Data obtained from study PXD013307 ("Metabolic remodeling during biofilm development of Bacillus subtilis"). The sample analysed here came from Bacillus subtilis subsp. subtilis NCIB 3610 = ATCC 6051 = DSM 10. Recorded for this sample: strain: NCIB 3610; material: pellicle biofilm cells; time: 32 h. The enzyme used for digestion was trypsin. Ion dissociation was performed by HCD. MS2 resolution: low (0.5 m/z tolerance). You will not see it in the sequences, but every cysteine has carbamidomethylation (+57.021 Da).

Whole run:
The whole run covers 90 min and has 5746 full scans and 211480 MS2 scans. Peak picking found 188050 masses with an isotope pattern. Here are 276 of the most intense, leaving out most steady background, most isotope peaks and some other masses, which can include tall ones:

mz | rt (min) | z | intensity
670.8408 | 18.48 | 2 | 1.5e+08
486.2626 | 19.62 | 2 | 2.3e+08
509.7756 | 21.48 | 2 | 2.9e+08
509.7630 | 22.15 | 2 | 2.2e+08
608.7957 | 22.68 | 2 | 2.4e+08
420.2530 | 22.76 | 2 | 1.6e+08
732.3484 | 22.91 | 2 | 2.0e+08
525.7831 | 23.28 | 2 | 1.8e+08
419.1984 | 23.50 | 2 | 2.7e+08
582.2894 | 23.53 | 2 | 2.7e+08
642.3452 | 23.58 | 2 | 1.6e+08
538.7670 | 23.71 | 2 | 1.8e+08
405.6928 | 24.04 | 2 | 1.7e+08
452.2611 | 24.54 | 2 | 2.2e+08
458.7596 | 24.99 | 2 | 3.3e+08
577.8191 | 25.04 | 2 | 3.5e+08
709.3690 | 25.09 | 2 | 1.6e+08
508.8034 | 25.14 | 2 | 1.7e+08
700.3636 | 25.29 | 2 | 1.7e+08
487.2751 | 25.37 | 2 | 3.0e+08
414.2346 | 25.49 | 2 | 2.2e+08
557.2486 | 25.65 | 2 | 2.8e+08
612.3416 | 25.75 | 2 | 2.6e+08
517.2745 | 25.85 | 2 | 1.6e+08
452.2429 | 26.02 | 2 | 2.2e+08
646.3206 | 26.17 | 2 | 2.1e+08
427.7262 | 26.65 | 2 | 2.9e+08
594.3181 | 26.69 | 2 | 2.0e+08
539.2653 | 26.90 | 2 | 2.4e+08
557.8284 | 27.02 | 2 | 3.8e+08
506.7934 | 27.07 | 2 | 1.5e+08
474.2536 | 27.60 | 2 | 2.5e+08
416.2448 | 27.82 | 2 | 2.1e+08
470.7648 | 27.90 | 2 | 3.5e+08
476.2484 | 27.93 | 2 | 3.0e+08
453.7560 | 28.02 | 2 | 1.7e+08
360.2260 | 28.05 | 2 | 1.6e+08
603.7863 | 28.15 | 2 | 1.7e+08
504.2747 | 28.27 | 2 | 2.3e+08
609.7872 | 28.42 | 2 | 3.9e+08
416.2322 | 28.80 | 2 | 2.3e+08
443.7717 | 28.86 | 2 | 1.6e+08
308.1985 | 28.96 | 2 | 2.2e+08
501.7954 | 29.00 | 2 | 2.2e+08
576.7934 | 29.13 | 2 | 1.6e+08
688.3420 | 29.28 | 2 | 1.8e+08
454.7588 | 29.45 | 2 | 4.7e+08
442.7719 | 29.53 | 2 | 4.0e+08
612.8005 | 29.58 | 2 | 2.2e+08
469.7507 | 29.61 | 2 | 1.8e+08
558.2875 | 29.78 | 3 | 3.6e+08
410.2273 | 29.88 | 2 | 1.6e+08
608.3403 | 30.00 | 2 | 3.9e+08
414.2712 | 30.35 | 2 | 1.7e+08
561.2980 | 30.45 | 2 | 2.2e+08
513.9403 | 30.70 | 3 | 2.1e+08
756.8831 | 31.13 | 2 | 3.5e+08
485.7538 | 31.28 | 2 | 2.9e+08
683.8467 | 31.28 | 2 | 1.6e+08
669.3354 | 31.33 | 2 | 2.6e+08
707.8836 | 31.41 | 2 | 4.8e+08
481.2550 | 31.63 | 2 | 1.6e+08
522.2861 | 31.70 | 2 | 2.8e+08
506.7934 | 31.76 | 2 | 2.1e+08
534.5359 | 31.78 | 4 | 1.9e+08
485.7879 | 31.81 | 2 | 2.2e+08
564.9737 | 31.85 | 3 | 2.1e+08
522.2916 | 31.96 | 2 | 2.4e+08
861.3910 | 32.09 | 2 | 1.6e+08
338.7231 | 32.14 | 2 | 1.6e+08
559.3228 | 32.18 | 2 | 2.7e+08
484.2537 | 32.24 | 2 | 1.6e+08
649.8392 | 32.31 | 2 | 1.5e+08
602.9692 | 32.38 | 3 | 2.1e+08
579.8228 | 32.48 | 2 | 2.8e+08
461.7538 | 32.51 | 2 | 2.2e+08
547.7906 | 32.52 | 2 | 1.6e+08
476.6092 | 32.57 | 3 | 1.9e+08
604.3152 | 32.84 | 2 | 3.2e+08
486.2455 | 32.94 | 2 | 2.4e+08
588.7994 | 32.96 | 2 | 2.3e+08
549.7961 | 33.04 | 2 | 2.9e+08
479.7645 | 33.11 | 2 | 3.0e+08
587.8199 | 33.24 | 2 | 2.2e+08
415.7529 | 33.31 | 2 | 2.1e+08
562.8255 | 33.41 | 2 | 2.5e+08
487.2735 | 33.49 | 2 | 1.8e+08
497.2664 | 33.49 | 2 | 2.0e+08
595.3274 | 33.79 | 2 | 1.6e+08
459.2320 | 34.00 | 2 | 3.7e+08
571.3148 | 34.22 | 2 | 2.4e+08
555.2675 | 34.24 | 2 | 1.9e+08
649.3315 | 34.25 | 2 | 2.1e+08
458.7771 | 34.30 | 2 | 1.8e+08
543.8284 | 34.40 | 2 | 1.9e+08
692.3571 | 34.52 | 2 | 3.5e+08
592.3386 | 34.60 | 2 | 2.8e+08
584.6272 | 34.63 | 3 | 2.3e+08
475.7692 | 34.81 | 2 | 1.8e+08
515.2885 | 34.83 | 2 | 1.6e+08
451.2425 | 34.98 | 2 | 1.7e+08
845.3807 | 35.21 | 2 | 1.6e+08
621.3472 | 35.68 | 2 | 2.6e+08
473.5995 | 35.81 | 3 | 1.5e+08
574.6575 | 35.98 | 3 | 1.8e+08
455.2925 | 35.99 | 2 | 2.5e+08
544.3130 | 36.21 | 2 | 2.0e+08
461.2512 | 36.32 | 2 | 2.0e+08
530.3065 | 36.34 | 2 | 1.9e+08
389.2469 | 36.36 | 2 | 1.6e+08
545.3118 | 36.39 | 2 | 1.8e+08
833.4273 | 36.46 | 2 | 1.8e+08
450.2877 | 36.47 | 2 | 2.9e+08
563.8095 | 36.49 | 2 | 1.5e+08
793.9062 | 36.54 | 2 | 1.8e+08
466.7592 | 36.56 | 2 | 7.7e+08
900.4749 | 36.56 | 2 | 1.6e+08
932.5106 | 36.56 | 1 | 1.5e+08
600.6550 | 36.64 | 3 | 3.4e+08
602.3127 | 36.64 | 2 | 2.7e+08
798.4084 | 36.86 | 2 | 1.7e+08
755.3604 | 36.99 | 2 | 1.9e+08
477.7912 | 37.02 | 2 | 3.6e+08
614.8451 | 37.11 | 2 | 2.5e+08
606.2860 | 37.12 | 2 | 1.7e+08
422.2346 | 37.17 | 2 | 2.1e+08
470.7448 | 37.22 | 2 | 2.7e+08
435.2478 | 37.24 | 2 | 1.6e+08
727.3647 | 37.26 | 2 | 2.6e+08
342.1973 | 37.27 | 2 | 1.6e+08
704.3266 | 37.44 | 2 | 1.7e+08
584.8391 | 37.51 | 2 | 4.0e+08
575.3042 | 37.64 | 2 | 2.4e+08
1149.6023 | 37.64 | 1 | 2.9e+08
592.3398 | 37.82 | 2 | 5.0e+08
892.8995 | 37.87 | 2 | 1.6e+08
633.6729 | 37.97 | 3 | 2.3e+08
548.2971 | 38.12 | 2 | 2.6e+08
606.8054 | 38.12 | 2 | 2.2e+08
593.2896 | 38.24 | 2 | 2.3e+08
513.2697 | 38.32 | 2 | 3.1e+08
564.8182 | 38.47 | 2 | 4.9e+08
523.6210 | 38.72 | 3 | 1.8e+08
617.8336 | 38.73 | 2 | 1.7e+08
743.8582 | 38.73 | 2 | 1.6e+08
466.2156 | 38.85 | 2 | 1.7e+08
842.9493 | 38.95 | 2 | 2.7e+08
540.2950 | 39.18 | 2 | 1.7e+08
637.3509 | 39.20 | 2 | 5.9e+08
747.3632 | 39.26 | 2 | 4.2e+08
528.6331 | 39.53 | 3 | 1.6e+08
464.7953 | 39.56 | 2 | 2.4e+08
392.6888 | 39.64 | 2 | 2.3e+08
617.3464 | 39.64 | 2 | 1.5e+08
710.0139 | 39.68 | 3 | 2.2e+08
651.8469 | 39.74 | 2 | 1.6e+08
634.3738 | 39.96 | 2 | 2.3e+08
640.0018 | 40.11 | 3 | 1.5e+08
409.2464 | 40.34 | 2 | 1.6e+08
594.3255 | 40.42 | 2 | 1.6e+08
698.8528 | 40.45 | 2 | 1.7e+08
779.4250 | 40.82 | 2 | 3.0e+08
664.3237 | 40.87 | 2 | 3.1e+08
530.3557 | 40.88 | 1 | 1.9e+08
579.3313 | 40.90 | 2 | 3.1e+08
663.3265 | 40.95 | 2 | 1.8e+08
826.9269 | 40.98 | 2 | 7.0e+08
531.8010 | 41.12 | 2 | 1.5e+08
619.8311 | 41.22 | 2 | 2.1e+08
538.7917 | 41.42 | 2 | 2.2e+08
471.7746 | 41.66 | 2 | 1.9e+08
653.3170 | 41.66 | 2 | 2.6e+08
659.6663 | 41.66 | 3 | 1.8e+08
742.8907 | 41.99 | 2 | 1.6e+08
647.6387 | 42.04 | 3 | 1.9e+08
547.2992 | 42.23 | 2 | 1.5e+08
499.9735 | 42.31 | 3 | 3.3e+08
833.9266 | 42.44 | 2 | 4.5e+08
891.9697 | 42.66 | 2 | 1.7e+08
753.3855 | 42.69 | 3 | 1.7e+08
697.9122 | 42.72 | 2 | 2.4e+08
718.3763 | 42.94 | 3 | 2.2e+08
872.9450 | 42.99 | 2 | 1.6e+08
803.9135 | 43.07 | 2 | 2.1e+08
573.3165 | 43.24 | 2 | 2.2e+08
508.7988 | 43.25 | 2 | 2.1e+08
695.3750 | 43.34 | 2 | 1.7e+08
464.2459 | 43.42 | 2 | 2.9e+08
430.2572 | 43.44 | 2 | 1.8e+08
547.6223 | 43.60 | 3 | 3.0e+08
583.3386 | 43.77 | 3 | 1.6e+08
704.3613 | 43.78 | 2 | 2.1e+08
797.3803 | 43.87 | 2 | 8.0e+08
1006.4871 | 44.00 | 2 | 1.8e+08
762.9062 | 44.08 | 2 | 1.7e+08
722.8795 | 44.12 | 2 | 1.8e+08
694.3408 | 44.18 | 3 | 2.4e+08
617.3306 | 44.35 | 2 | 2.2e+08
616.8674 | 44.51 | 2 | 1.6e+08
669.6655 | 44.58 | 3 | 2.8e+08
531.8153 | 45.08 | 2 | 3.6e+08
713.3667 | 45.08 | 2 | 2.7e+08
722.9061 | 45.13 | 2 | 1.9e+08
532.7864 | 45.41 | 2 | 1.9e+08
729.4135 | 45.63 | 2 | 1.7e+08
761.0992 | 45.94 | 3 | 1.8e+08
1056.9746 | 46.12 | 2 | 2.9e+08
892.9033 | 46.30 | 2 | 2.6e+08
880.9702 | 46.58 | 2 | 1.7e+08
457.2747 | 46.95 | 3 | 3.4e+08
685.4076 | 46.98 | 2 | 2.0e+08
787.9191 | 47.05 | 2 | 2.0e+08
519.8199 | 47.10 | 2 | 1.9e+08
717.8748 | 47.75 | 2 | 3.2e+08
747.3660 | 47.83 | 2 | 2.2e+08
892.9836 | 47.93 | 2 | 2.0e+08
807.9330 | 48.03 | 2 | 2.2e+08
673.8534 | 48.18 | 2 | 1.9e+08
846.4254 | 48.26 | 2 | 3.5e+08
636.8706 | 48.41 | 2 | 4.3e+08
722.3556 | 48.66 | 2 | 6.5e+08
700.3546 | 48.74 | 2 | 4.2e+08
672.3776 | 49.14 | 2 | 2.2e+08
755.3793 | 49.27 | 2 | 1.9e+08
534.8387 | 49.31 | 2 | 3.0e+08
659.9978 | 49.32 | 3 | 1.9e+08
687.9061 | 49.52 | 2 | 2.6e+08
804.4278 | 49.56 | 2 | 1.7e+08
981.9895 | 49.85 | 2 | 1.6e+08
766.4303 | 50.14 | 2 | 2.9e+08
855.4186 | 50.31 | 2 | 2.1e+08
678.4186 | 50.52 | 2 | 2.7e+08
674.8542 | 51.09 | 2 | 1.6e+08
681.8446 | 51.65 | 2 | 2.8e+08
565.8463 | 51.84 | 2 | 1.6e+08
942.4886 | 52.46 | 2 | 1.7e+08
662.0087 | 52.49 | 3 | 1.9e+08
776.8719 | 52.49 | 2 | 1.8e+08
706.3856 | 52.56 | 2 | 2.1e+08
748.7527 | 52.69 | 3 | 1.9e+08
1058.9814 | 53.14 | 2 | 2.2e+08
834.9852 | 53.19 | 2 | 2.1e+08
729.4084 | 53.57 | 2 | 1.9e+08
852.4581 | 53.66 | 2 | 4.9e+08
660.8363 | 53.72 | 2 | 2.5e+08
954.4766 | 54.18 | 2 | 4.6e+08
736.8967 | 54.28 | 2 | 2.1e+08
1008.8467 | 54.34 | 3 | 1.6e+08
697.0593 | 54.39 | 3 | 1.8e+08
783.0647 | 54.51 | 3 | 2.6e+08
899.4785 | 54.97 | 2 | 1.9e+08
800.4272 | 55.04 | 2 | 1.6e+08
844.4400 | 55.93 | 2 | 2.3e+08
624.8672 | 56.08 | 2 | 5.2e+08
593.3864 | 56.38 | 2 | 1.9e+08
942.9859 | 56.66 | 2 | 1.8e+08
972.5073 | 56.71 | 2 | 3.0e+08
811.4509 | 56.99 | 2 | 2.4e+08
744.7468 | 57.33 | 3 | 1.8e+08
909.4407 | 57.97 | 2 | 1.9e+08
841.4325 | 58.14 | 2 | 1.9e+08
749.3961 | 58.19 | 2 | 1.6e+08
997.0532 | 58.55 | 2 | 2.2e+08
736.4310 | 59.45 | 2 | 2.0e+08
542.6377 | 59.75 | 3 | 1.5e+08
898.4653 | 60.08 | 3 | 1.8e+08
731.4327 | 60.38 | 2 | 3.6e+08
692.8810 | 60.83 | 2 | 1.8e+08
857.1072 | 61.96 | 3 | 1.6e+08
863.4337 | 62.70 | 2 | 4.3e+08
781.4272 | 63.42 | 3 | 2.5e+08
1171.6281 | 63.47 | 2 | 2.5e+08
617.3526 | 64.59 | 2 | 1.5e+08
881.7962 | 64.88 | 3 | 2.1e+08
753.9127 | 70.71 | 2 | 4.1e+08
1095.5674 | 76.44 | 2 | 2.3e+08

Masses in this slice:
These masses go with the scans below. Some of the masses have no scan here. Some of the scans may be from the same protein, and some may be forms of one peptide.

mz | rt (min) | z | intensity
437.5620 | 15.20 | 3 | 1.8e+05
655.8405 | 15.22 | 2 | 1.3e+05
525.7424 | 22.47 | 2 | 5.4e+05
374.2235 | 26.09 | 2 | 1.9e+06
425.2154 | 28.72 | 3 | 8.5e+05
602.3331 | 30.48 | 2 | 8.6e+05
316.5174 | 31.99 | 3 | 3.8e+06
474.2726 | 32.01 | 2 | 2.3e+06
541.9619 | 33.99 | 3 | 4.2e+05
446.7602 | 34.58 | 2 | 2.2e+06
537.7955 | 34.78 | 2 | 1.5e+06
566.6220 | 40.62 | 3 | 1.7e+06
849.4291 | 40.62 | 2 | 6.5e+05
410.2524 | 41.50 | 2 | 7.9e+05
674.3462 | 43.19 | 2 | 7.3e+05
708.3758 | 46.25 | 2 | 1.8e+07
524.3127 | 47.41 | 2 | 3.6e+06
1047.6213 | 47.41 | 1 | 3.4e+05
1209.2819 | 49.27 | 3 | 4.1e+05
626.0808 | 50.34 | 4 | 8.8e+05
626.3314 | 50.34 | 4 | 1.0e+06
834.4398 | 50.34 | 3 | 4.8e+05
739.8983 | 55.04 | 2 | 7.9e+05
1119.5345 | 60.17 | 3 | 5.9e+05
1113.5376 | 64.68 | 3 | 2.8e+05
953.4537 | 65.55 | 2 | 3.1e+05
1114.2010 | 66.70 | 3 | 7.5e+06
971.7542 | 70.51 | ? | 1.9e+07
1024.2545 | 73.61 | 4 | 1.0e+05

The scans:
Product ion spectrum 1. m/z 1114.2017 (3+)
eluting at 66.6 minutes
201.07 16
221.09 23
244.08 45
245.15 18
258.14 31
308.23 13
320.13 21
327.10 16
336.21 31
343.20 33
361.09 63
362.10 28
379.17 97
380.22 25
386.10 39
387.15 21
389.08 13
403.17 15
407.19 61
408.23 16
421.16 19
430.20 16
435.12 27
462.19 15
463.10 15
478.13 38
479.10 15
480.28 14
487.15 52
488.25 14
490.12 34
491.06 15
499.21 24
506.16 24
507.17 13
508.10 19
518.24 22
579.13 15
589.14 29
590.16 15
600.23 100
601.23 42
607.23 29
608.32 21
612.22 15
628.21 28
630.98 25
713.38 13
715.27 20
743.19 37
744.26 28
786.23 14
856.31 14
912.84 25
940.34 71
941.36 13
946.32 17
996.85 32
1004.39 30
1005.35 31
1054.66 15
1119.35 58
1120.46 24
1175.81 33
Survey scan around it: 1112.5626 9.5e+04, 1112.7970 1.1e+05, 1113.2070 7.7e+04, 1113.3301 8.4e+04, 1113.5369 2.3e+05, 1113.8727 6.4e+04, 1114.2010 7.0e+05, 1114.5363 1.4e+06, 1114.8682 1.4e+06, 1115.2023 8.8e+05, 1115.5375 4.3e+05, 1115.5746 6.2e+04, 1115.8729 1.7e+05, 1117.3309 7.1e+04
Candidates, best first:
1. ADGYVTPCQLEDLPLGHILEDSMADIGSPAR: 90%
Source protein: Sporulation killing factor maturation protein SkfB (skfB, O31423)
Ion assignments: 343.20 -> y3, 430.20 -> y4, 487.15 -> y5, 600.23 -> y6, 715.27 -> y7, 786.23 -> y8, 1004.39 -> y10, 1119.35 -> y11, 940.34 -> y18 2+, 996.85 -> y19 2+, 244.08 -> b3, 407.19 -> b4, 506.16 -> b5, 607.23 -> b6, 389.08 -> b4-H2O, 856.31 -> b16-H2O 2+, 408.23 -> b4 M+1, 488.25 -> y5 M+1, 601.23 -> y6 M+1, 1120.46 -> y11 M+1

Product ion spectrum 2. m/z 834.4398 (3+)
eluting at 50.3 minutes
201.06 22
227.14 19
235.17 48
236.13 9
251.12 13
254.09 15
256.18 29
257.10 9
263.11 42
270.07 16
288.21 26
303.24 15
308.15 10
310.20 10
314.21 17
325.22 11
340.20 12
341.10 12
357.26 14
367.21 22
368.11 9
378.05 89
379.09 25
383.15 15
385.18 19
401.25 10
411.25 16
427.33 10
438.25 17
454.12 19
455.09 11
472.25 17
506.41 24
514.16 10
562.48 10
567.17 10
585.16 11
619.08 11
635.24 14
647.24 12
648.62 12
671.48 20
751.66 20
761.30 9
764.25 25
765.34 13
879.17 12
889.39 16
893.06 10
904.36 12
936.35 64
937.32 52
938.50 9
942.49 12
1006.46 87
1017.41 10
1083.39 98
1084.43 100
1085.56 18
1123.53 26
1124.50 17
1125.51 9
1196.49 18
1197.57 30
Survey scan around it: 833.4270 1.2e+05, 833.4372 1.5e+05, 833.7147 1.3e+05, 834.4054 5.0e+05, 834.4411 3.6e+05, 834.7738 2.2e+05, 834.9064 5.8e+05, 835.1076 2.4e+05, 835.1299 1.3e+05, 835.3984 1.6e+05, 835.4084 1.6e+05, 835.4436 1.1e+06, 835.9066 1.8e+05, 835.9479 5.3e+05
Candidates, best first:
1. DFDLPELAVHLQPHGAVMIDRK: 90%
Source protein: Sporulation killing factor maturation protein SkfB (skfB, O31423)
Ion assignments: 303.24 -> y2, 761.30 -> y6, 889.39 -> y8, 1123.53 -> y10, 562.48 -> y10 2+, 751.66 -> y13 2+, 893.06 -> y16 2+, 1006.46 -> y18 2+, 263.11 -> b2, 378.05 -> b3, 401.25 -> y3-NH3, 235.17 -> a2, 379.09 -> b3 M+1, 1124.50 -> y10 M+1

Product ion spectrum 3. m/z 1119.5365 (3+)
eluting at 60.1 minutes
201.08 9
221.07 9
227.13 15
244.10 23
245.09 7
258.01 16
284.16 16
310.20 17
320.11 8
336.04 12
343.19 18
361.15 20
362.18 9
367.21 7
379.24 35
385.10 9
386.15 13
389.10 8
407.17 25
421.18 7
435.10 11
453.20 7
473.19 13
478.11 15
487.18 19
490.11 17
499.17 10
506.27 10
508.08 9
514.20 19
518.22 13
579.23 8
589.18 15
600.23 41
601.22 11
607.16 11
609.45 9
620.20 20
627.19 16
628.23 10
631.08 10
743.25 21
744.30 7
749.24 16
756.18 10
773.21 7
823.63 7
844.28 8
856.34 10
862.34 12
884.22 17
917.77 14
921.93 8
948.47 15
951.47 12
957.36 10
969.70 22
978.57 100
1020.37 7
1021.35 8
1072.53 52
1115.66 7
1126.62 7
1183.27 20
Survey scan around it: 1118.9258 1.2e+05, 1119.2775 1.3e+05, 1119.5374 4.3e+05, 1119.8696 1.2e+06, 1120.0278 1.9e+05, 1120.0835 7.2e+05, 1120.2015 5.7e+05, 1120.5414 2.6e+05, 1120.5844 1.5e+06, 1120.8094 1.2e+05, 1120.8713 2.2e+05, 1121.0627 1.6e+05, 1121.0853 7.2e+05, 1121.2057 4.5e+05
Compared with scan 1, the neutral mass is about 16.00 Da heavier. Shared peaks include that scan's b3, b4, b5, b6, y3 and y5. Shifted by that mass, divided by the ion's charge: scan 1's y10 to 1020.37, y18 2+ to 948.47.
Candidates, best first:
1. ADGYVTPCQLEDLPLGHILEDSM[+15.9949]ADIGSPAR: 90%
Source protein: Sporulation killing factor maturation protein SkfB (skfB, O31423)
Ion assignments: 343.19 -> y3, 487.18 -> y5, 1020.37 -> y10, 948.47 -> y18 2+, 1126.62 -> y21 2+, 1183.27 -> y22 2+, 244.10 -> b3, 407.17 -> b4, 506.27 -> b5, 607.16 -> b6, 389.10 -> b4-H2O, 589.18 -> b6-H2O, 856.34 -> b16-H2O 2+, 579.23 -> a6, 600.23 -> y6 or y17 3+

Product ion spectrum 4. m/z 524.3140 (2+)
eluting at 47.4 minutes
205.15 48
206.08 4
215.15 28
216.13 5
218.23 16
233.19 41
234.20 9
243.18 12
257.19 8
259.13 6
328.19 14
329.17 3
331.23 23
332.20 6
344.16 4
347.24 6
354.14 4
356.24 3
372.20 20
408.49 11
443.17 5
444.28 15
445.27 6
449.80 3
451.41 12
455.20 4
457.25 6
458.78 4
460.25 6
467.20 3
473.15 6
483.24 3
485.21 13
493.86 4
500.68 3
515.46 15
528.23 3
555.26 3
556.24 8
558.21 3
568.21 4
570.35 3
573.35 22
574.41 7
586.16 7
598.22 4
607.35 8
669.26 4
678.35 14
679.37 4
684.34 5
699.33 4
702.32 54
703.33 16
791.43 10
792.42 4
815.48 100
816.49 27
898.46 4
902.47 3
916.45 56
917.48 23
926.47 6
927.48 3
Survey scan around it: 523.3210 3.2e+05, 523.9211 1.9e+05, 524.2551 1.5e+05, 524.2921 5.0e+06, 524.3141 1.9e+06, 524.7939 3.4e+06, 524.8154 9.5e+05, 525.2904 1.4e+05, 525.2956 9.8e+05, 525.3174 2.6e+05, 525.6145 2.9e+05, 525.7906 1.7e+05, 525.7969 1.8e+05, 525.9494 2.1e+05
Candidates, best first:
1. GAQLAFLLSK: 90%
Source protein: Sporulation killing factor maturation protein SkfB (skfB, O31423)
Ion assignments: 347.24 -> y3, 607.35 -> y5, 678.35 -> y6, 791.43 -> y7, 257.19 -> b3, 902.47 -> y8-NH3, 570.35 -> b6-H2O, 684.34 -> b7-NH3, 515.46 -> precursor-H2O 2+, 679.37 -> y6 M+1, 792.42 -> y7 M+1

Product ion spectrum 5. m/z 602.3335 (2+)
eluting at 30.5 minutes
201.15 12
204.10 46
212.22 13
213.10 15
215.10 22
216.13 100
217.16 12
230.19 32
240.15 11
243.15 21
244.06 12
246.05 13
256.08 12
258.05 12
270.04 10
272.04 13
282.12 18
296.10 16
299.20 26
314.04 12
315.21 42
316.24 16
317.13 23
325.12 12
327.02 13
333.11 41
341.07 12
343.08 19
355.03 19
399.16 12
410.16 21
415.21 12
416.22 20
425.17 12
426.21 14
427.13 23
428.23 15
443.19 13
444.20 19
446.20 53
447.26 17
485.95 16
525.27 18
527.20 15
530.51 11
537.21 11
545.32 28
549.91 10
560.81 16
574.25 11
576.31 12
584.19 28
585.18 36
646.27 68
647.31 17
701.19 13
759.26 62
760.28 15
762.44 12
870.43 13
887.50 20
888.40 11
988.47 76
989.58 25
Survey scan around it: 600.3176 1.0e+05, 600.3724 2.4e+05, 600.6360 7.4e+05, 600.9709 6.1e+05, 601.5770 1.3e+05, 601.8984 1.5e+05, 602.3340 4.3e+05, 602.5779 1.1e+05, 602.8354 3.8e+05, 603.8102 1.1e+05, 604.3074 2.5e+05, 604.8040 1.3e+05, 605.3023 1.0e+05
Candidates, best first:
1. SQTQLTVIEGK: 99%
Source protein: Uncharacterized protein YqhP (yqhP, P54514)
Ion assignments: 204.10 -> y2, 333.11 -> y3, 446.20 -> y4, 545.32 -> y5, 646.27 -> y6, 759.26 -> y7, 887.50 -> y8, 444.20 -> y8 2+, 988.47 -> y9, 216.13 -> b2, 317.13 -> b3, 870.43 -> y8-NH3, 427.13 -> b4-H2O, 447.26 -> y4 M+1, 647.31 -> y6 M+1, 760.28 -> y7 M+1, 888.40 -> y8 M+1, 989.58 -> y9 M+1

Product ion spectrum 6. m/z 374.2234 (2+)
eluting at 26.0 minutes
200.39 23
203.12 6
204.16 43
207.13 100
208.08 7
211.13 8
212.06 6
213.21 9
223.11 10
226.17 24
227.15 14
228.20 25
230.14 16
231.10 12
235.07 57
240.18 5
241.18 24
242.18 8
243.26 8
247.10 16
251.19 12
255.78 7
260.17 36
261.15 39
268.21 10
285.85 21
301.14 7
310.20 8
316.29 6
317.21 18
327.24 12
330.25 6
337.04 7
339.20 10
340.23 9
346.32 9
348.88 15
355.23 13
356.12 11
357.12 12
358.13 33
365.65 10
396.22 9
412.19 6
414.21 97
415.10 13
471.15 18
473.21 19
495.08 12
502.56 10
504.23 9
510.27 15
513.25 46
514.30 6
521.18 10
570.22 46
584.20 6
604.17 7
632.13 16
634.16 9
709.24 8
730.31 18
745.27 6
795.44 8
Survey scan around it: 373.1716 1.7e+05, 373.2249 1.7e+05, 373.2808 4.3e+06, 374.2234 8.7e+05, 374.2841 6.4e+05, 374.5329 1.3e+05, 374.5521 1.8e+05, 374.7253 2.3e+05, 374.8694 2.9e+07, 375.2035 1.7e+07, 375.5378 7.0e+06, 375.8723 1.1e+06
Candidates, best first:
1. AYVPIGK: 85%
2. something unlisted: 15%
Source protein: Surfactin synthase subunit 1 (srfAA, P27206) (or a close relative)
Ion assignments: 204.16 -> y2, 317.21 -> y3, 414.21 -> y4, 513.25 -> y5, 235.07 -> b2, 207.13 -> a2, 415.10 -> y4 M+1, 514.30 -> y5 M+1

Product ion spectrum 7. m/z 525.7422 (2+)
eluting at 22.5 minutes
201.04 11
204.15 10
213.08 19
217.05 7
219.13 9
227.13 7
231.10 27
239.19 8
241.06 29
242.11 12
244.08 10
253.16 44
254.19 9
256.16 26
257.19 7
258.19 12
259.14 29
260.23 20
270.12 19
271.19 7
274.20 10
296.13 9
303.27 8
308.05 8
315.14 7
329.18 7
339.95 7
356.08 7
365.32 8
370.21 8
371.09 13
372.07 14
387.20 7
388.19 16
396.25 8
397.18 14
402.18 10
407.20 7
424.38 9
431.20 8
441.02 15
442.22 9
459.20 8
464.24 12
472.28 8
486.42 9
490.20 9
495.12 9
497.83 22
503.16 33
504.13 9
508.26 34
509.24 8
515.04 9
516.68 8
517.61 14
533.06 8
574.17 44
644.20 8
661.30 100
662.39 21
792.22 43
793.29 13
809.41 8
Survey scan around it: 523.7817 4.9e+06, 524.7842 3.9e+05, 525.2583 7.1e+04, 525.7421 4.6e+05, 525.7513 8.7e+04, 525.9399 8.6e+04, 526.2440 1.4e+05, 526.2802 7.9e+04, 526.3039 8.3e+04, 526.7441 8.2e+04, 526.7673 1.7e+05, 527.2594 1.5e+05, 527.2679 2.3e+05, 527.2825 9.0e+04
Candidates, best first:
1. EEMSADQLK: 99%
Source protein: Sporulation killing factor maturation protein SkfB (skfB, O31423)
Ion assignments: 388.19 -> y3, 503.16 -> y4, 574.17 -> y5, 661.30 -> y6, 792.22 -> y7, 259.14 -> b2, 370.21 -> y3-H2O, 644.20 -> y6-NH3, 241.06 -> b2-H2O, 372.07 -> b3-H2O, 459.20 -> b4-H2O, 231.10 -> a2, 516.68 -> precursor-H2O 2+, 504.13 -> y4 M+1, 662.39 -> y6 M+1, 793.29 -> y7 M+1

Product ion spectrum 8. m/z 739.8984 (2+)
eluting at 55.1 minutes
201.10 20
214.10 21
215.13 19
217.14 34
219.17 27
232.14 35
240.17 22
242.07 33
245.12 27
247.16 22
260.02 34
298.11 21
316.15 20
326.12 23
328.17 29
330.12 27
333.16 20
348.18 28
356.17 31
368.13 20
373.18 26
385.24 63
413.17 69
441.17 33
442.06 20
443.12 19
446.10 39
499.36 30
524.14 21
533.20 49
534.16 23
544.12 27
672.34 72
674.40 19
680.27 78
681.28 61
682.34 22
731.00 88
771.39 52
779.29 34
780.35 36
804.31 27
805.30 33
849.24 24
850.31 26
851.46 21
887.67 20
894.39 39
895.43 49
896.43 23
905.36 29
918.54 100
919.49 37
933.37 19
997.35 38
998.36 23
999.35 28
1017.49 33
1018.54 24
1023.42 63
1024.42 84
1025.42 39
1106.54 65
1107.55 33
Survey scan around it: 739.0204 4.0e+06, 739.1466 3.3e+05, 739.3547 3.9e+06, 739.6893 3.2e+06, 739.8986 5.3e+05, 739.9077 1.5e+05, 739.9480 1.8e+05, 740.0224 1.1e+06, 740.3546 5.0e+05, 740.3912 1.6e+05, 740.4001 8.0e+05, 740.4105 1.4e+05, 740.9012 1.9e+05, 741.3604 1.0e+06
Candidates, best first:
1. QMLGMFVSTVPLR: 99%
Source protein: Surfactin synthase subunit 1 (srfAA, P27206)
Ion assignments: 385.24 -> y3, 672.34 -> y6, 771.39 -> y7, 918.54 -> y8, 1106.54 -> y10, 260.02 -> b2, 373.18 -> b3, 894.39 -> b8, 368.13 -> y3-NH3, 242.07 -> b2-H2O, 413.17 -> b4-NH3, 544.12 -> b5-NH3, 232.14 -> a2, 533.20 -> a5, 731.00 -> precursor-H2O 2+, 919.49 -> y8 M+1, 1107.55 -> y10 M+1

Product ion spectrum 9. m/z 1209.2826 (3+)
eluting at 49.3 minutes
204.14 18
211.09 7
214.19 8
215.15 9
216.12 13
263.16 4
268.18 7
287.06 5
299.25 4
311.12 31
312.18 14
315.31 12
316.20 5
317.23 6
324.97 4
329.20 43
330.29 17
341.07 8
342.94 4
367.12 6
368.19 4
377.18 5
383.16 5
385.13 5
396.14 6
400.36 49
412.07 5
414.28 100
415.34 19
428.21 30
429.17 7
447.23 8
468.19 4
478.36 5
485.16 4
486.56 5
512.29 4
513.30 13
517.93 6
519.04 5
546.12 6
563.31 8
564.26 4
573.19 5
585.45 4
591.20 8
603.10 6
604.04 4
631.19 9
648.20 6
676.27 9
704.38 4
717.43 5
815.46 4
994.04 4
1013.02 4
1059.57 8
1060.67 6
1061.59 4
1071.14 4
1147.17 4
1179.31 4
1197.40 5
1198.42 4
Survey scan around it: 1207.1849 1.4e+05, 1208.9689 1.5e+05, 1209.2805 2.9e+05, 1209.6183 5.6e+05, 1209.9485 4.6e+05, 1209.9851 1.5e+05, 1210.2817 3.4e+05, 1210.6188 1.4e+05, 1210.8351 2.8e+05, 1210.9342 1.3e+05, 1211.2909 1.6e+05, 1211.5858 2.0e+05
Against scan 6, the neutral mass is about 2878.39 Da heavier. Shared peaks include that scan's y2, y3, y4 and y5.
Candidates, best first:
1. LTNVYGPTETCVDASVHPVIPENAVKSAYVPIGK: 50%
2. LTNVYGPTETCVDASVHPVIPENAVQSAYVPIGK: 35%
Ion assignments for the leading candidate: 204.14 -> y2, 317.23 -> y3, 414.28 -> y4, 513.30 -> y5, 676.27 -> y6, 215.15 -> b2, 329.20 -> b3, 428.21 -> b4, 591.20 -> b5, 299.25 -> y3-H2O, 311.12 -> b3-H2O, 1059.57 -> b10-NH3, 563.31 -> a5, 415.34 -> y4 M+1, 429.17 -> b4 M+1, 1060.67 -> b10-NH3 M+1

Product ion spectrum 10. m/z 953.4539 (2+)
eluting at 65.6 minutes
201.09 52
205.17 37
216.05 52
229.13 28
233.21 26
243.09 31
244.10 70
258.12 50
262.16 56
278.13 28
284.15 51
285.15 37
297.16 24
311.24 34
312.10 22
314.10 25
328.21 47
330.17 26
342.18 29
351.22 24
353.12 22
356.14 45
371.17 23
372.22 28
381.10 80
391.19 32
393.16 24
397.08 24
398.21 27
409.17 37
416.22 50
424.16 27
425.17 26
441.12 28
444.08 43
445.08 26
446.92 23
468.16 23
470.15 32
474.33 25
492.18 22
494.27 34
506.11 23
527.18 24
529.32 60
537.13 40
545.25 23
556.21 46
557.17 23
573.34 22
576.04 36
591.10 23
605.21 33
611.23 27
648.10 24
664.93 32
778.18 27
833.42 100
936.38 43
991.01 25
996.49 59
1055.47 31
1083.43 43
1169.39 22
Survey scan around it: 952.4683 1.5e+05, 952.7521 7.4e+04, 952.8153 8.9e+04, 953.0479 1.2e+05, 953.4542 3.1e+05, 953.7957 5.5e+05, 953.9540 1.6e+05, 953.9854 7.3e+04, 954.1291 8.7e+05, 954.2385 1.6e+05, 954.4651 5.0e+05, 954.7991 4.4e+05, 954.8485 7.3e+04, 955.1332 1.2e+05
Candidates, best first:
1. TVGWFTSMYPMVLDMK: 99%
Source protein: Surfactin synthase subunit 1 (srfAA, P27206)
Ion assignments: 278.13 -> y2, 393.16 -> y3, 506.11 -> y4, 605.21 -> y5, 833.42 -> y7, 996.49 -> y8, 201.09 -> b2, 258.12 -> b3, 444.08 -> b4, 573.34 -> b5-H2O, 1055.47 -> b9-H2O, 416.22 -> a4

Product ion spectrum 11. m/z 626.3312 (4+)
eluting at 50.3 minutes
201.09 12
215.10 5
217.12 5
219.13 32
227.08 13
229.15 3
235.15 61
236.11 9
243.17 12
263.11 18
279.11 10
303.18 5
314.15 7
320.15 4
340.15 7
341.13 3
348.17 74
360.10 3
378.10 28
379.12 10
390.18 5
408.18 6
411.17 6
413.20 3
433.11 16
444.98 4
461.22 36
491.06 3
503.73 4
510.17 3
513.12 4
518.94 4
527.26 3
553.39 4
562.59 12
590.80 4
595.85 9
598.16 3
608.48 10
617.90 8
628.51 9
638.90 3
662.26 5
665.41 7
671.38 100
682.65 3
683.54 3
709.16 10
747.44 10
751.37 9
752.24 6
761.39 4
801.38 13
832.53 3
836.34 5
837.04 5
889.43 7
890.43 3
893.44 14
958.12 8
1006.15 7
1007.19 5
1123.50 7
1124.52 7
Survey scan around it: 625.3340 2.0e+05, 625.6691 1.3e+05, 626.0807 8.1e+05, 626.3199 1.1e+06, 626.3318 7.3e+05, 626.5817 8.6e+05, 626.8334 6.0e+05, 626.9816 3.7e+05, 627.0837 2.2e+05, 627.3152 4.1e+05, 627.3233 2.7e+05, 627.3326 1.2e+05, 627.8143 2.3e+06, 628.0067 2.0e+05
Candidates, best first:
1. DFDLPELAVHLQPHGAVMIDRK isolated at M+1: 95%
Source protein: Sporulation killing factor maturation protein SkfB (skfB, O31423)
Ion assignments: 303.18 -> y2, 662.26 -> y5, 761.39 -> y6, 832.53 -> y7, 889.43 -> y8, 1123.50 -> y10, 562.59 -> y10 2+, 751.37 -> y13 2+, 801.38 -> y14 2+, 893.44 -> y16 2+, 595.85 -> y16 3+, 1006.15 -> y18 2+, 671.38 -> y18 3+, 709.16 -> y19 3+, 747.44 -> y20 3+, 263.11 -> b2, 378.10 -> b3, 491.06 -> b4, 360.10 -> b3-H2O, 235.15 -> a2, 379.12 -> b3 M+1, 890.43 -> y8 M+1

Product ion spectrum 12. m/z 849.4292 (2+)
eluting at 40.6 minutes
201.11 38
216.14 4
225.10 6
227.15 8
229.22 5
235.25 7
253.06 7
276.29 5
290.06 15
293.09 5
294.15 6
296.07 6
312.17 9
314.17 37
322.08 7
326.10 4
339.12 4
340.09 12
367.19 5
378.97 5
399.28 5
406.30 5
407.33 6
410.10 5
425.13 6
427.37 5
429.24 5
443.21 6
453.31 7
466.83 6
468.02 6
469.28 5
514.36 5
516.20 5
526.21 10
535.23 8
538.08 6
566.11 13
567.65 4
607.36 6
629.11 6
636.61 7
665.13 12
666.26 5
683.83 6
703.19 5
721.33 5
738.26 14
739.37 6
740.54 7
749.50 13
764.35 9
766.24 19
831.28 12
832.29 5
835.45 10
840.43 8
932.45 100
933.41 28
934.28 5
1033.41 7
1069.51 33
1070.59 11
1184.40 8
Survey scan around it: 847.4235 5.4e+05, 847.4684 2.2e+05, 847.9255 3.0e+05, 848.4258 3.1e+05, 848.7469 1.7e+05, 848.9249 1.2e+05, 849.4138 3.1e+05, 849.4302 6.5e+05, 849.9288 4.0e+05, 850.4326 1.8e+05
Candidates, best first:
1. AELLSDHPAVVFEDR: 99%
Source protein: Surfactin synthase subunit 1 (srfAA, P27206)
Ion assignments: 290.06 -> y2, 566.11 -> y4, 665.13 -> y5, 764.35 -> y6, 835.45 -> y7, 932.45 -> y8, 466.83 -> y8 2+, 1069.51 -> y9, 535.23 -> y9 2+, 1184.40 -> y10, 749.50 -> y13 2+, 201.11 -> b2, 314.17 -> b3, 427.37 -> b4, 514.36 -> b5, 629.11 -> b6, 766.24 -> b7, 1033.41 -> b10, 526.21 -> y9-H2O 2+, 296.07 -> b3-H2O, 399.28 -> a4, 738.26 -> a7, 840.43 -> precursor-H2O 2+, 666.26 -> y5 M+1, 933.41 -> y8 M+1, 1070.59 -> y9 M+1

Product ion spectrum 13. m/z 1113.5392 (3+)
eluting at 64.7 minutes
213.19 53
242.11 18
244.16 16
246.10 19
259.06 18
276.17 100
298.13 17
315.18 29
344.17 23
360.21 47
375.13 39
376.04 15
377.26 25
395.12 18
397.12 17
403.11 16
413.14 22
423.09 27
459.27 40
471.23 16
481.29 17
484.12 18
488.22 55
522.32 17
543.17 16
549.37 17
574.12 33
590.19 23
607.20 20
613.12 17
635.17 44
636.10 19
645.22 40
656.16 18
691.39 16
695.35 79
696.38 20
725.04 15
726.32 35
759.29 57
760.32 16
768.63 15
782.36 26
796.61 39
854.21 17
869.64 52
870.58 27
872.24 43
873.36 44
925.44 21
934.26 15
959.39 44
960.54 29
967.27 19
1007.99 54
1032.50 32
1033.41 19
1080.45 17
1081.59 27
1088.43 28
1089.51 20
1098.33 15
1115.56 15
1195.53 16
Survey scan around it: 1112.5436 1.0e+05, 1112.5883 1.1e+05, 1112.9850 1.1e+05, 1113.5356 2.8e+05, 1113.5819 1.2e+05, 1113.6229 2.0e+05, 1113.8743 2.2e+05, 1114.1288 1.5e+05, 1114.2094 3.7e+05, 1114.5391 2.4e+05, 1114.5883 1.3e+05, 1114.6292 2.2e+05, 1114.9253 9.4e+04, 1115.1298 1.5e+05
Candidates, best first:
1. VAAPEADAELIDLDQAIEEGAEESLNADVNAR: 90%
Source protein: Surfactin synthase subunit 1 (srfAA, P27206)
Ion assignments: 246.10 -> y2, 360.21 -> y3, 459.27 -> y4, 574.12 -> y5, 645.22 -> y6, 759.29 -> y7, 872.24 -> y8, 959.39 -> y9, 1088.43 -> y10, 242.11 -> b3, 854.21 -> b9, 967.27 -> b10, 1080.45 -> b11, 1195.53 -> b12, 760.32 -> y7 M+1, 960.54 -> y9 M+1, 1089.51 -> y10 M+1

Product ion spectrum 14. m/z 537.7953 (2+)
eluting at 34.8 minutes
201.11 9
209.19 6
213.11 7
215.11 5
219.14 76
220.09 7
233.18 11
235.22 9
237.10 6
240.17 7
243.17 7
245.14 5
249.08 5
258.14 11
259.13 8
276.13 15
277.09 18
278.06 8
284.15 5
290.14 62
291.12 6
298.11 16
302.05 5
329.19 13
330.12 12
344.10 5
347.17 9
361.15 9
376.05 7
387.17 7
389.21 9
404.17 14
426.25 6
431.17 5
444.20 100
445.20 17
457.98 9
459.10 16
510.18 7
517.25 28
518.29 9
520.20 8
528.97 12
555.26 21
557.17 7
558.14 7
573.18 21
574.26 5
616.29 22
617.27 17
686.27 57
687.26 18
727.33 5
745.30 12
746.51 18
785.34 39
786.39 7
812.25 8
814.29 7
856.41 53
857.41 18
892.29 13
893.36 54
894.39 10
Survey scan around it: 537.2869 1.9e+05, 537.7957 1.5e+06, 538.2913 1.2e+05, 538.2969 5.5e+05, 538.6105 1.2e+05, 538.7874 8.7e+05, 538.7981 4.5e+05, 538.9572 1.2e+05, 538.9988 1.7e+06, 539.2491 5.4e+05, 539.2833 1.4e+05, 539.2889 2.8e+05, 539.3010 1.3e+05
Candidates, best first:
1. AFAVIEPAEK: 99%
Source protein: Surfactin synthase subunit 1 (srfAA, P27206)
Ion assignments: 276.13 -> y2, 347.17 -> y3, 444.20 -> y4, 573.18 -> y5, 686.27 -> y6, 785.34 -> y7, 856.41 -> y8, 219.14 -> b2, 290.14 -> b3, 389.21 -> b4, 258.14 -> y2-H2O, 329.19 -> y3-H2O, 426.25 -> y4-H2O, 555.26 -> y5-H2O, 201.11 -> b2-H2O, 361.15 -> a4, 528.97 -> precursor-H2O 2+, 445.20 -> y4 M+1, 574.26 -> y5 M+1, 687.26 -> y6 M+1, 786.39 -> y7 M+1, 857.41 -> y8 M+1

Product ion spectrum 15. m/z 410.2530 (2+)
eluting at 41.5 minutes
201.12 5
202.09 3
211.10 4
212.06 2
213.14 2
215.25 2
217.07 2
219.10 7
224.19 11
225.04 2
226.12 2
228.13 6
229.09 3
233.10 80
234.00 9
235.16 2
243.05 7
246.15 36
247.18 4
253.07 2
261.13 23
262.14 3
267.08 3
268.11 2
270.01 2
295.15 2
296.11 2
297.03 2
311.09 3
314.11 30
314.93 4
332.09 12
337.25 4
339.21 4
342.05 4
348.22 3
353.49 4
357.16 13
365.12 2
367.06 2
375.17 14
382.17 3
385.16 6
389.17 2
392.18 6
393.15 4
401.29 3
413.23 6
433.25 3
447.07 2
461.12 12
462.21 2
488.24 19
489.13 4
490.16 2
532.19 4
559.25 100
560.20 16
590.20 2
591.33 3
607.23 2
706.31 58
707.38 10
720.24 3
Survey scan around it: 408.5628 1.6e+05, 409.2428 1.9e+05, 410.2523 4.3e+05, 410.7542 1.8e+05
Candidates, best first:
1. LFALEVK: 95%
Source protein: Surfactin synthase subunit 1 (srfAA, P27206)
Ion assignments: 246.15 -> y2, 375.17 -> y3, 488.24 -> y4, 559.25 -> y5, 706.31 -> y6, 261.13 -> b2, 332.09 -> b3, 228.13 -> y2-H2O, 357.16 -> y3-H2O, 243.05 -> b2-H2O, 314.11 -> b3-H2O, 233.10 -> a2, 489.13 -> y4 M+1, 560.20 -> y5 M+1, 707.38 -> y6 M+1

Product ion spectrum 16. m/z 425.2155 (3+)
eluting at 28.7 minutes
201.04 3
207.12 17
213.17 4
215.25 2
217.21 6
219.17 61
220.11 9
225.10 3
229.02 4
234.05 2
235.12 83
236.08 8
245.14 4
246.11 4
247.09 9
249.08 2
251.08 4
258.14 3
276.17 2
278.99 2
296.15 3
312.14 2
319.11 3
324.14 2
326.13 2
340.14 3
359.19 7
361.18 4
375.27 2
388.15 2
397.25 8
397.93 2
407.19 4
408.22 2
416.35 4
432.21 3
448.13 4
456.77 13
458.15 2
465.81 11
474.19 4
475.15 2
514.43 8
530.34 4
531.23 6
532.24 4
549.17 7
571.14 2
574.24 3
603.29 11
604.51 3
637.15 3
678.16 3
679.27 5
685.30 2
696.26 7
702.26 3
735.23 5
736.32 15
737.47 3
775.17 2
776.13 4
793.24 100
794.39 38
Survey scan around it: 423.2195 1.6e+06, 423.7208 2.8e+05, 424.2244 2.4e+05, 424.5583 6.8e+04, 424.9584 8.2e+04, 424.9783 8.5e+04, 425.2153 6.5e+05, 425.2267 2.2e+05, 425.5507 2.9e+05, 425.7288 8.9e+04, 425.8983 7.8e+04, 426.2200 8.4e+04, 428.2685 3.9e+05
Candidates, best first:
1. FVPHPFTSGER: 99%
Source protein: Surfactin synthase subunit 1 (srfAA, P27206)
Ion assignments: 361.18 -> y3, 448.13 -> y4, 549.17 -> y5, 696.26 -> y6, 793.24 -> y7, 465.81 -> y8 2+, 247.09 -> b2, 456.77 -> y8-H2O 2+, 229.02 -> b2-H2O, 326.13 -> b3-H2O, 219.17 -> a2, 794.39 -> y7 M+1

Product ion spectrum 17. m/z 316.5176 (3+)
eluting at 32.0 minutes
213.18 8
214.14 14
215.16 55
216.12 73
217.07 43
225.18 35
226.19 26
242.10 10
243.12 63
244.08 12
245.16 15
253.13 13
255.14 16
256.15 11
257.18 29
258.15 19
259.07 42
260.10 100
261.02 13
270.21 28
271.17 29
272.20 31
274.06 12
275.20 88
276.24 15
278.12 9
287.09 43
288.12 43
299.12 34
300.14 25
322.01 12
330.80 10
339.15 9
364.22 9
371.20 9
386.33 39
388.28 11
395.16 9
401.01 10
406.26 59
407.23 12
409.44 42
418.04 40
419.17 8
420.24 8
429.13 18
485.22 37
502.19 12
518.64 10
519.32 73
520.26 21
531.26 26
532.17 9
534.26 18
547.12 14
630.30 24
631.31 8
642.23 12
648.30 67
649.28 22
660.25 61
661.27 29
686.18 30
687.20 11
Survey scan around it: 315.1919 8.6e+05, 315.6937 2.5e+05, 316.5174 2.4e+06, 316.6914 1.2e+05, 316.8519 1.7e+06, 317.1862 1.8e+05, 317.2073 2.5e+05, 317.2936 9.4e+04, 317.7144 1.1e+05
Candidates, best first:
1. IWEIMKK: 95%
Source protein: Sporulation killing factor maturation protein SkfB (skfB, O31423)
Ion assignments: 275.20 -> y2, 406.26 -> y3, 519.32 -> y4, 260.10 -> y4 2+, 648.30 -> y5, 418.04 -> y6 2+, 429.13 -> b3, 388.28 -> y3-H2O, 407.23 -> y3 M+1, 520.26 -> y4 M+1, 649.28 -> y5 M+1

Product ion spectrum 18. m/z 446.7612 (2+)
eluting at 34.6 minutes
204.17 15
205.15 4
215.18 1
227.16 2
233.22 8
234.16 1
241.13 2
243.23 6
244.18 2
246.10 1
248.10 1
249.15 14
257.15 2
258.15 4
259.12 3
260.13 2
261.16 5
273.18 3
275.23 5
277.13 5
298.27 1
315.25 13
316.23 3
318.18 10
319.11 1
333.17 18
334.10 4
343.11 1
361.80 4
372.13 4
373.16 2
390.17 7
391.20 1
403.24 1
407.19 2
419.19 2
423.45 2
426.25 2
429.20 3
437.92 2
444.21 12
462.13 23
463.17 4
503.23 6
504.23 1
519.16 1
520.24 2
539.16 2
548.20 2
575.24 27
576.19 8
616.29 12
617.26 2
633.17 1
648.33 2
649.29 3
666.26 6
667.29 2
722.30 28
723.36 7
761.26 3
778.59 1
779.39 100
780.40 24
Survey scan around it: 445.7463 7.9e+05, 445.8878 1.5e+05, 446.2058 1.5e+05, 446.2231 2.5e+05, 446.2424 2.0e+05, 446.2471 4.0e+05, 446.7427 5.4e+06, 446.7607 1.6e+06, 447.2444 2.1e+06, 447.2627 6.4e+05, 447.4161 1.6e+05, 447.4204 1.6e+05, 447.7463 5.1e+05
Candidates, best first:
1. LYILDQK: 95%
Source protein: Surfactin synthase subunit 1 (srfAA, P27206)
Ion assignments: 275.23 -> y2, 616.29 -> y5, 779.39 -> y6, 277.13 -> b2, 257.15 -> y2-H2O, 258.15 -> y2-NH3, 249.15 -> a2, 617.26 -> y5 M+1, 780.40 -> y6 M+1

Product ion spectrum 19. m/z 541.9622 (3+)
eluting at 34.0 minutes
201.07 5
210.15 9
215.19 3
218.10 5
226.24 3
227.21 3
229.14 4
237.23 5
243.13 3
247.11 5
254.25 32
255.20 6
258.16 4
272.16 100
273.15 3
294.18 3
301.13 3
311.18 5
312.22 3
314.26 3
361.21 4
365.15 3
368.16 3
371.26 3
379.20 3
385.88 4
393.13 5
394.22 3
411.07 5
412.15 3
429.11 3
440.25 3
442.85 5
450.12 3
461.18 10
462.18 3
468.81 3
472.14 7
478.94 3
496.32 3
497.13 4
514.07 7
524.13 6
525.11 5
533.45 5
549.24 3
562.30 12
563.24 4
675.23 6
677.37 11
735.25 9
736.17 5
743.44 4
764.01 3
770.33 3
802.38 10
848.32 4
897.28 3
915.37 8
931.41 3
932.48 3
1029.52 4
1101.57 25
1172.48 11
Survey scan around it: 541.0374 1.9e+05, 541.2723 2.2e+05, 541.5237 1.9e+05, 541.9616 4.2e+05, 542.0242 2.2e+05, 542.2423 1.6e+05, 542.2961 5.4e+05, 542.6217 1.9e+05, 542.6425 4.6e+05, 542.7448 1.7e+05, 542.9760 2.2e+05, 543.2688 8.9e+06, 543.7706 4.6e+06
Candidates, best first:
1. LAAHGVADITLTGGEAK: 99%
Source protein: Sporulation killing factor maturation protein SkfB (skfB, O31423)
Ion assignments: 218.10 -> y2, 461.18 -> y5, 562.30 -> y6, 675.23 -> y7, 393.13 -> b4, 450.12 -> b5, 549.24 -> b6, 735.25 -> b8, 368.16 -> b8 2+, 848.32 -> b9, 201.07 -> y2-NH3, 931.41 -> b10-H2O, 462.18 -> y5 M+1, 563.24 -> y6 M+1, 736.17 -> b8 M+1

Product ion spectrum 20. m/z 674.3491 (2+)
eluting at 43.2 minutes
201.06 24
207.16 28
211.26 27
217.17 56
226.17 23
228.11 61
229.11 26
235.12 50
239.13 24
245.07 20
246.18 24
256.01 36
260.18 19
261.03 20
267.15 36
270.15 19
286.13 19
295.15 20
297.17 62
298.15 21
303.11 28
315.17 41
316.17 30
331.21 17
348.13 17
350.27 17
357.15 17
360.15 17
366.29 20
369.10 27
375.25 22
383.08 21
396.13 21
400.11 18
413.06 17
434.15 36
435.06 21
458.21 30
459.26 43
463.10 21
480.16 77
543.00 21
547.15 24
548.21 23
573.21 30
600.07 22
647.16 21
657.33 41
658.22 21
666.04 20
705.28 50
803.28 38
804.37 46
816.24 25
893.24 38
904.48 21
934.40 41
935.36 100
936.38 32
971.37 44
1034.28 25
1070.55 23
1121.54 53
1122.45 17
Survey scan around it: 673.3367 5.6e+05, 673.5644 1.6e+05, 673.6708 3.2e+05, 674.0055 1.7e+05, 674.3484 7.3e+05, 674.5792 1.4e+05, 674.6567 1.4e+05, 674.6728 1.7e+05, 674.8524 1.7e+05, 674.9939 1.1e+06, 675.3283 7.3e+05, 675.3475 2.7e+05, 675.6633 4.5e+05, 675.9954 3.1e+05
Candidates, best first:
1. LNSVMQQLMQR: 99%
Source protein: Surfactin synthase subunit 1 (srfAA, P27206)
Ion assignments: 303.11 -> y2, 434.15 -> y3, 547.15 -> y4, 803.28 -> y6, 934.40 -> y7, 228.11 -> b2, 315.17 -> b3, 286.13 -> y2-NH3, 297.17 -> b3-H2O, 396.13 -> b4-H2O

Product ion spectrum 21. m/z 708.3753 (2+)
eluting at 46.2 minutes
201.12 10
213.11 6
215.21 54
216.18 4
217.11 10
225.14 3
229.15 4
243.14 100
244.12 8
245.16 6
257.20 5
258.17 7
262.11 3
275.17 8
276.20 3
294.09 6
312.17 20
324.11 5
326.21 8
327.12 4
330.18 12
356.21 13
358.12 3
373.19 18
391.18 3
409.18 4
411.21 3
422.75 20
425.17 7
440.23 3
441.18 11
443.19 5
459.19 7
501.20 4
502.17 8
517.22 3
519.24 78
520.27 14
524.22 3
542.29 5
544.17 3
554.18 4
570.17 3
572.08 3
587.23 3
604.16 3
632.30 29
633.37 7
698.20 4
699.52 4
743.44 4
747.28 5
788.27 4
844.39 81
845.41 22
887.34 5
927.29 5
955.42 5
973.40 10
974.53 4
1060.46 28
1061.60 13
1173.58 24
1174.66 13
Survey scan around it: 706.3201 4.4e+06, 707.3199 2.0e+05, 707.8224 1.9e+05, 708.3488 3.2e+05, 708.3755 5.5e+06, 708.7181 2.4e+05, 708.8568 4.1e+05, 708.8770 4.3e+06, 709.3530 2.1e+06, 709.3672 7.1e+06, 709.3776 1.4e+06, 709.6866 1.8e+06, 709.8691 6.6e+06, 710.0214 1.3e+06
Candidates, best first:
1. IELSEPDLPFQK: 99%
Source protein: Sporulation killing factor maturation protein SkfB (skfB, O31423)
Ion assignments: 275.17 -> y2, 519.24 -> y4, 632.30 -> y5, 747.28 -> y6, 844.39 -> y7, 422.75 -> y7 2+, 973.40 -> y8, 1060.46 -> y9, 1173.58 -> y10, 587.23 -> y10 2+, 243.14 -> b2, 356.21 -> b3, 443.19 -> b4, 257.20 -> y2-H2O, 258.17 -> y2-NH3, 501.20 -> y4-H2O, 502.17 -> y4-NH3, 955.42 -> y8-H2O, 225.14 -> b2-H2O, 425.17 -> b4-H2O, 554.18 -> b5-H2O, 215.21 -> a2, 544.17 -> a5, 520.27 -> y4 M+1, 633.37 -> y5 M+1, 845.41 -> y7 M+1, 974.53 -> y8 M+1, 1061.60 -> y9 M+1, 1174.66 -> y10 M+1

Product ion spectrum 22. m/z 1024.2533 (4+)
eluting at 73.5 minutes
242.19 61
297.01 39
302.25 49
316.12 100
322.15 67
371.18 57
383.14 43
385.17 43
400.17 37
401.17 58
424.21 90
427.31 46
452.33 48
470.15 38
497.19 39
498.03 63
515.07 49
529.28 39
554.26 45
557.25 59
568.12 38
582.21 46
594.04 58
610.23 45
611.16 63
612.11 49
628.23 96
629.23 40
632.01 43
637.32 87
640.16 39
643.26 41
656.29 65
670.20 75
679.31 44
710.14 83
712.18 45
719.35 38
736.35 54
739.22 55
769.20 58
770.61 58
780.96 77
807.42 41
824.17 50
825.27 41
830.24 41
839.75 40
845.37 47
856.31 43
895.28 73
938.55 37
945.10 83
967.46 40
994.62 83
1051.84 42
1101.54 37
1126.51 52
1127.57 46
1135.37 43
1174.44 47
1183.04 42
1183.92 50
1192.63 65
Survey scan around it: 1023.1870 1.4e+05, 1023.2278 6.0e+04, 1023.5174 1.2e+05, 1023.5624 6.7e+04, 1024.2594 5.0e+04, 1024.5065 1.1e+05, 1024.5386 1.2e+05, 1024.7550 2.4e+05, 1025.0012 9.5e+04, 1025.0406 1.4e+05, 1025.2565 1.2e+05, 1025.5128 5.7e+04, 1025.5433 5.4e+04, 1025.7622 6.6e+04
Candidates, best first:
1. LSEANIPVIVAMTINESNADEVSDVVEQCANAGAFIFR: 90%
Source protein: Sporulation killing factor maturation protein SkfB (skfB, O31423)
Ion assignments: 322.15 -> y2, 582.21 -> y4, 710.14 -> y6, 895.28 -> y8, 1126.51 -> y10, 401.17 -> b4, 515.07 -> b5, 628.23 -> b6, 629.23 -> b6 M+1, 1127.57 -> y10 M+1

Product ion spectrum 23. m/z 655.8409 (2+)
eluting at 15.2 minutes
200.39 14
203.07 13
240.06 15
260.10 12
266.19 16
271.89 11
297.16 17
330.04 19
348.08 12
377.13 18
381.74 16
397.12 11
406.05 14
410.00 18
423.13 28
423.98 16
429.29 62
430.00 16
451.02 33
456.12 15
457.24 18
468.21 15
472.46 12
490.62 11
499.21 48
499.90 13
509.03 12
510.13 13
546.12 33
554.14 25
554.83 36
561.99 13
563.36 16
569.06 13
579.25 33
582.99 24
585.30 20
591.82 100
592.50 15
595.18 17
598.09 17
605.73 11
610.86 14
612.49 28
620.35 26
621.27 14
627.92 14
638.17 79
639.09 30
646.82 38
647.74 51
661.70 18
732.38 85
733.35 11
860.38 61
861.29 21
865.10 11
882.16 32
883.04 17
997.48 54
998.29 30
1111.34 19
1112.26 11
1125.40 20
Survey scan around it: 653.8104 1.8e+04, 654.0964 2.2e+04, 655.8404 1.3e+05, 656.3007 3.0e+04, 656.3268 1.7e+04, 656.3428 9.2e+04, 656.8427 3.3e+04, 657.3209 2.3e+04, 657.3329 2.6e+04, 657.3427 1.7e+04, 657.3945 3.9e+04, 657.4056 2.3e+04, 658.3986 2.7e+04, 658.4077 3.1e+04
Candidates, best first:
1. GQQHQFRPGQK: 99%
Source protein: Uncharacterized protein YjzC (yjzC, O34585)
Ion assignments: 429.29 -> y4, 585.30 -> y5, 732.38 -> y6, 860.38 -> y7, 997.48 -> y8, 499.21 -> y8 2+, 1125.40 -> y9, 563.36 -> y9 2+, 451.02 -> b4, 579.25 -> b5, 297.16 -> b3-NH3, 423.13 -> a4, 646.82 -> precursor-H2O 2+, 647.74 -> precursor-NH3 2+, 733.35 -> y6 M+1, 861.29 -> y7 M+1, 998.29 -> y8 M+1

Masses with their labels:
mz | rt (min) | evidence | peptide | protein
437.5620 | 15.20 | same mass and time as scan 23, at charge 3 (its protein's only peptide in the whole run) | GQQHQFRPGQK | yjzC (rests on one peptide)
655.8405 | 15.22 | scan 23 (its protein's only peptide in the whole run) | GQQHQFRPGQK | yjzC (rests on one peptide)
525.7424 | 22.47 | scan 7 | EEMSADQLK | skfB
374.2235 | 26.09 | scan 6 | AYVPIGK | srfAA (or a close relative)
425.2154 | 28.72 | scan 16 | FVPHPFTSGER | srfAA
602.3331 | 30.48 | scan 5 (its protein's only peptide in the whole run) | SQTQLTVIEGK | yqhP (rests on one peptide)
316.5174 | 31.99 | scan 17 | IWEIMKK | skfB
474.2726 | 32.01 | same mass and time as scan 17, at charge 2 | IWEIMKK | skfB
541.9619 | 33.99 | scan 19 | LAAHGVADITLTGGEAK | skfB
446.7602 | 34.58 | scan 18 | LYILDQK | srfAA
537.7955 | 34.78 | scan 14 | AFAVIEPAEK | srfAA
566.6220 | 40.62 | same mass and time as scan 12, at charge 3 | AELLSDHPAVVFEDR | srfAA
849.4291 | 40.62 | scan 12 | AELLSDHPAVVFEDR | srfAA
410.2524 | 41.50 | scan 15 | LFALEVK | srfAA
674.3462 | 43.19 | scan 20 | LNSVMQQLMQR | srfAA
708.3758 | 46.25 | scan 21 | IELSEPDLPFQK | skfB
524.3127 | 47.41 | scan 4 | GAQLAFLLSK | skfB
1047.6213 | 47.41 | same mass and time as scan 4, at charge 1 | GAQLAFLLSK | skfB
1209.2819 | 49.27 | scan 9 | LTNVYGPTETCVDASVHPVIPENAVKSAYVPIGK (uncertain) | -
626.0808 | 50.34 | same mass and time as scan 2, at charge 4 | DFDLPELAVHLQPHGAVMIDRK | skfB
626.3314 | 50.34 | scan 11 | DFDLPELAVHLQPHGAVMIDRK isolated at M+1 | skfB
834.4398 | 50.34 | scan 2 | DFDLPELAVHLQPHGAVMIDRK | skfB
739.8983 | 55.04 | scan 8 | QMLGMFVSTVPLR | srfAA
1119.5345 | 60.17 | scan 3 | ADGYVTPCQLEDLPLGHILEDSM[+15.9949]ADIGSPAR | skfB
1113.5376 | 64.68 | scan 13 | VAAPEADAELIDLDQAIEEGAEESLNADVNAR | srfAA
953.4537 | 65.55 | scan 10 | TVGWFTSMYPMVLDMK | srfAA
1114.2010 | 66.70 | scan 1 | ADGYVTPCQLEDLPLGHILEDSMADIGSPAR | skfB
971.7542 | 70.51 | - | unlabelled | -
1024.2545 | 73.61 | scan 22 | LSEANIPVIVAMTINESNADEVSDVVEQCANAGAFIFR | skfB

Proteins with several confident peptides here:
- Scans 1, 2, 3, 4, 7, 11, 17, 19, 21 and 22: 8 peptides of Sporulation killing factor maturation protein SkfB (skfB, O31423). These scans cover residues 8-29, 40-49, 59-74, 148-164, 239-276, 344-374 and 391-402 of its 410 residues.
- Scans 6, 8, 10, 12, 13, 14, 15, 16, 18 and 20: 10 peptides of Surfactin synthase subunit 1 (srfAA, P27206). These scans cover residues 287-299, 471-485, 568-599, 775-781, 788-794, 956-962, 1049-1058, 1869-1879, 2140-2150 and 3410-3425 of its 3587 residues. 1 of the peptides could also come from a close relative.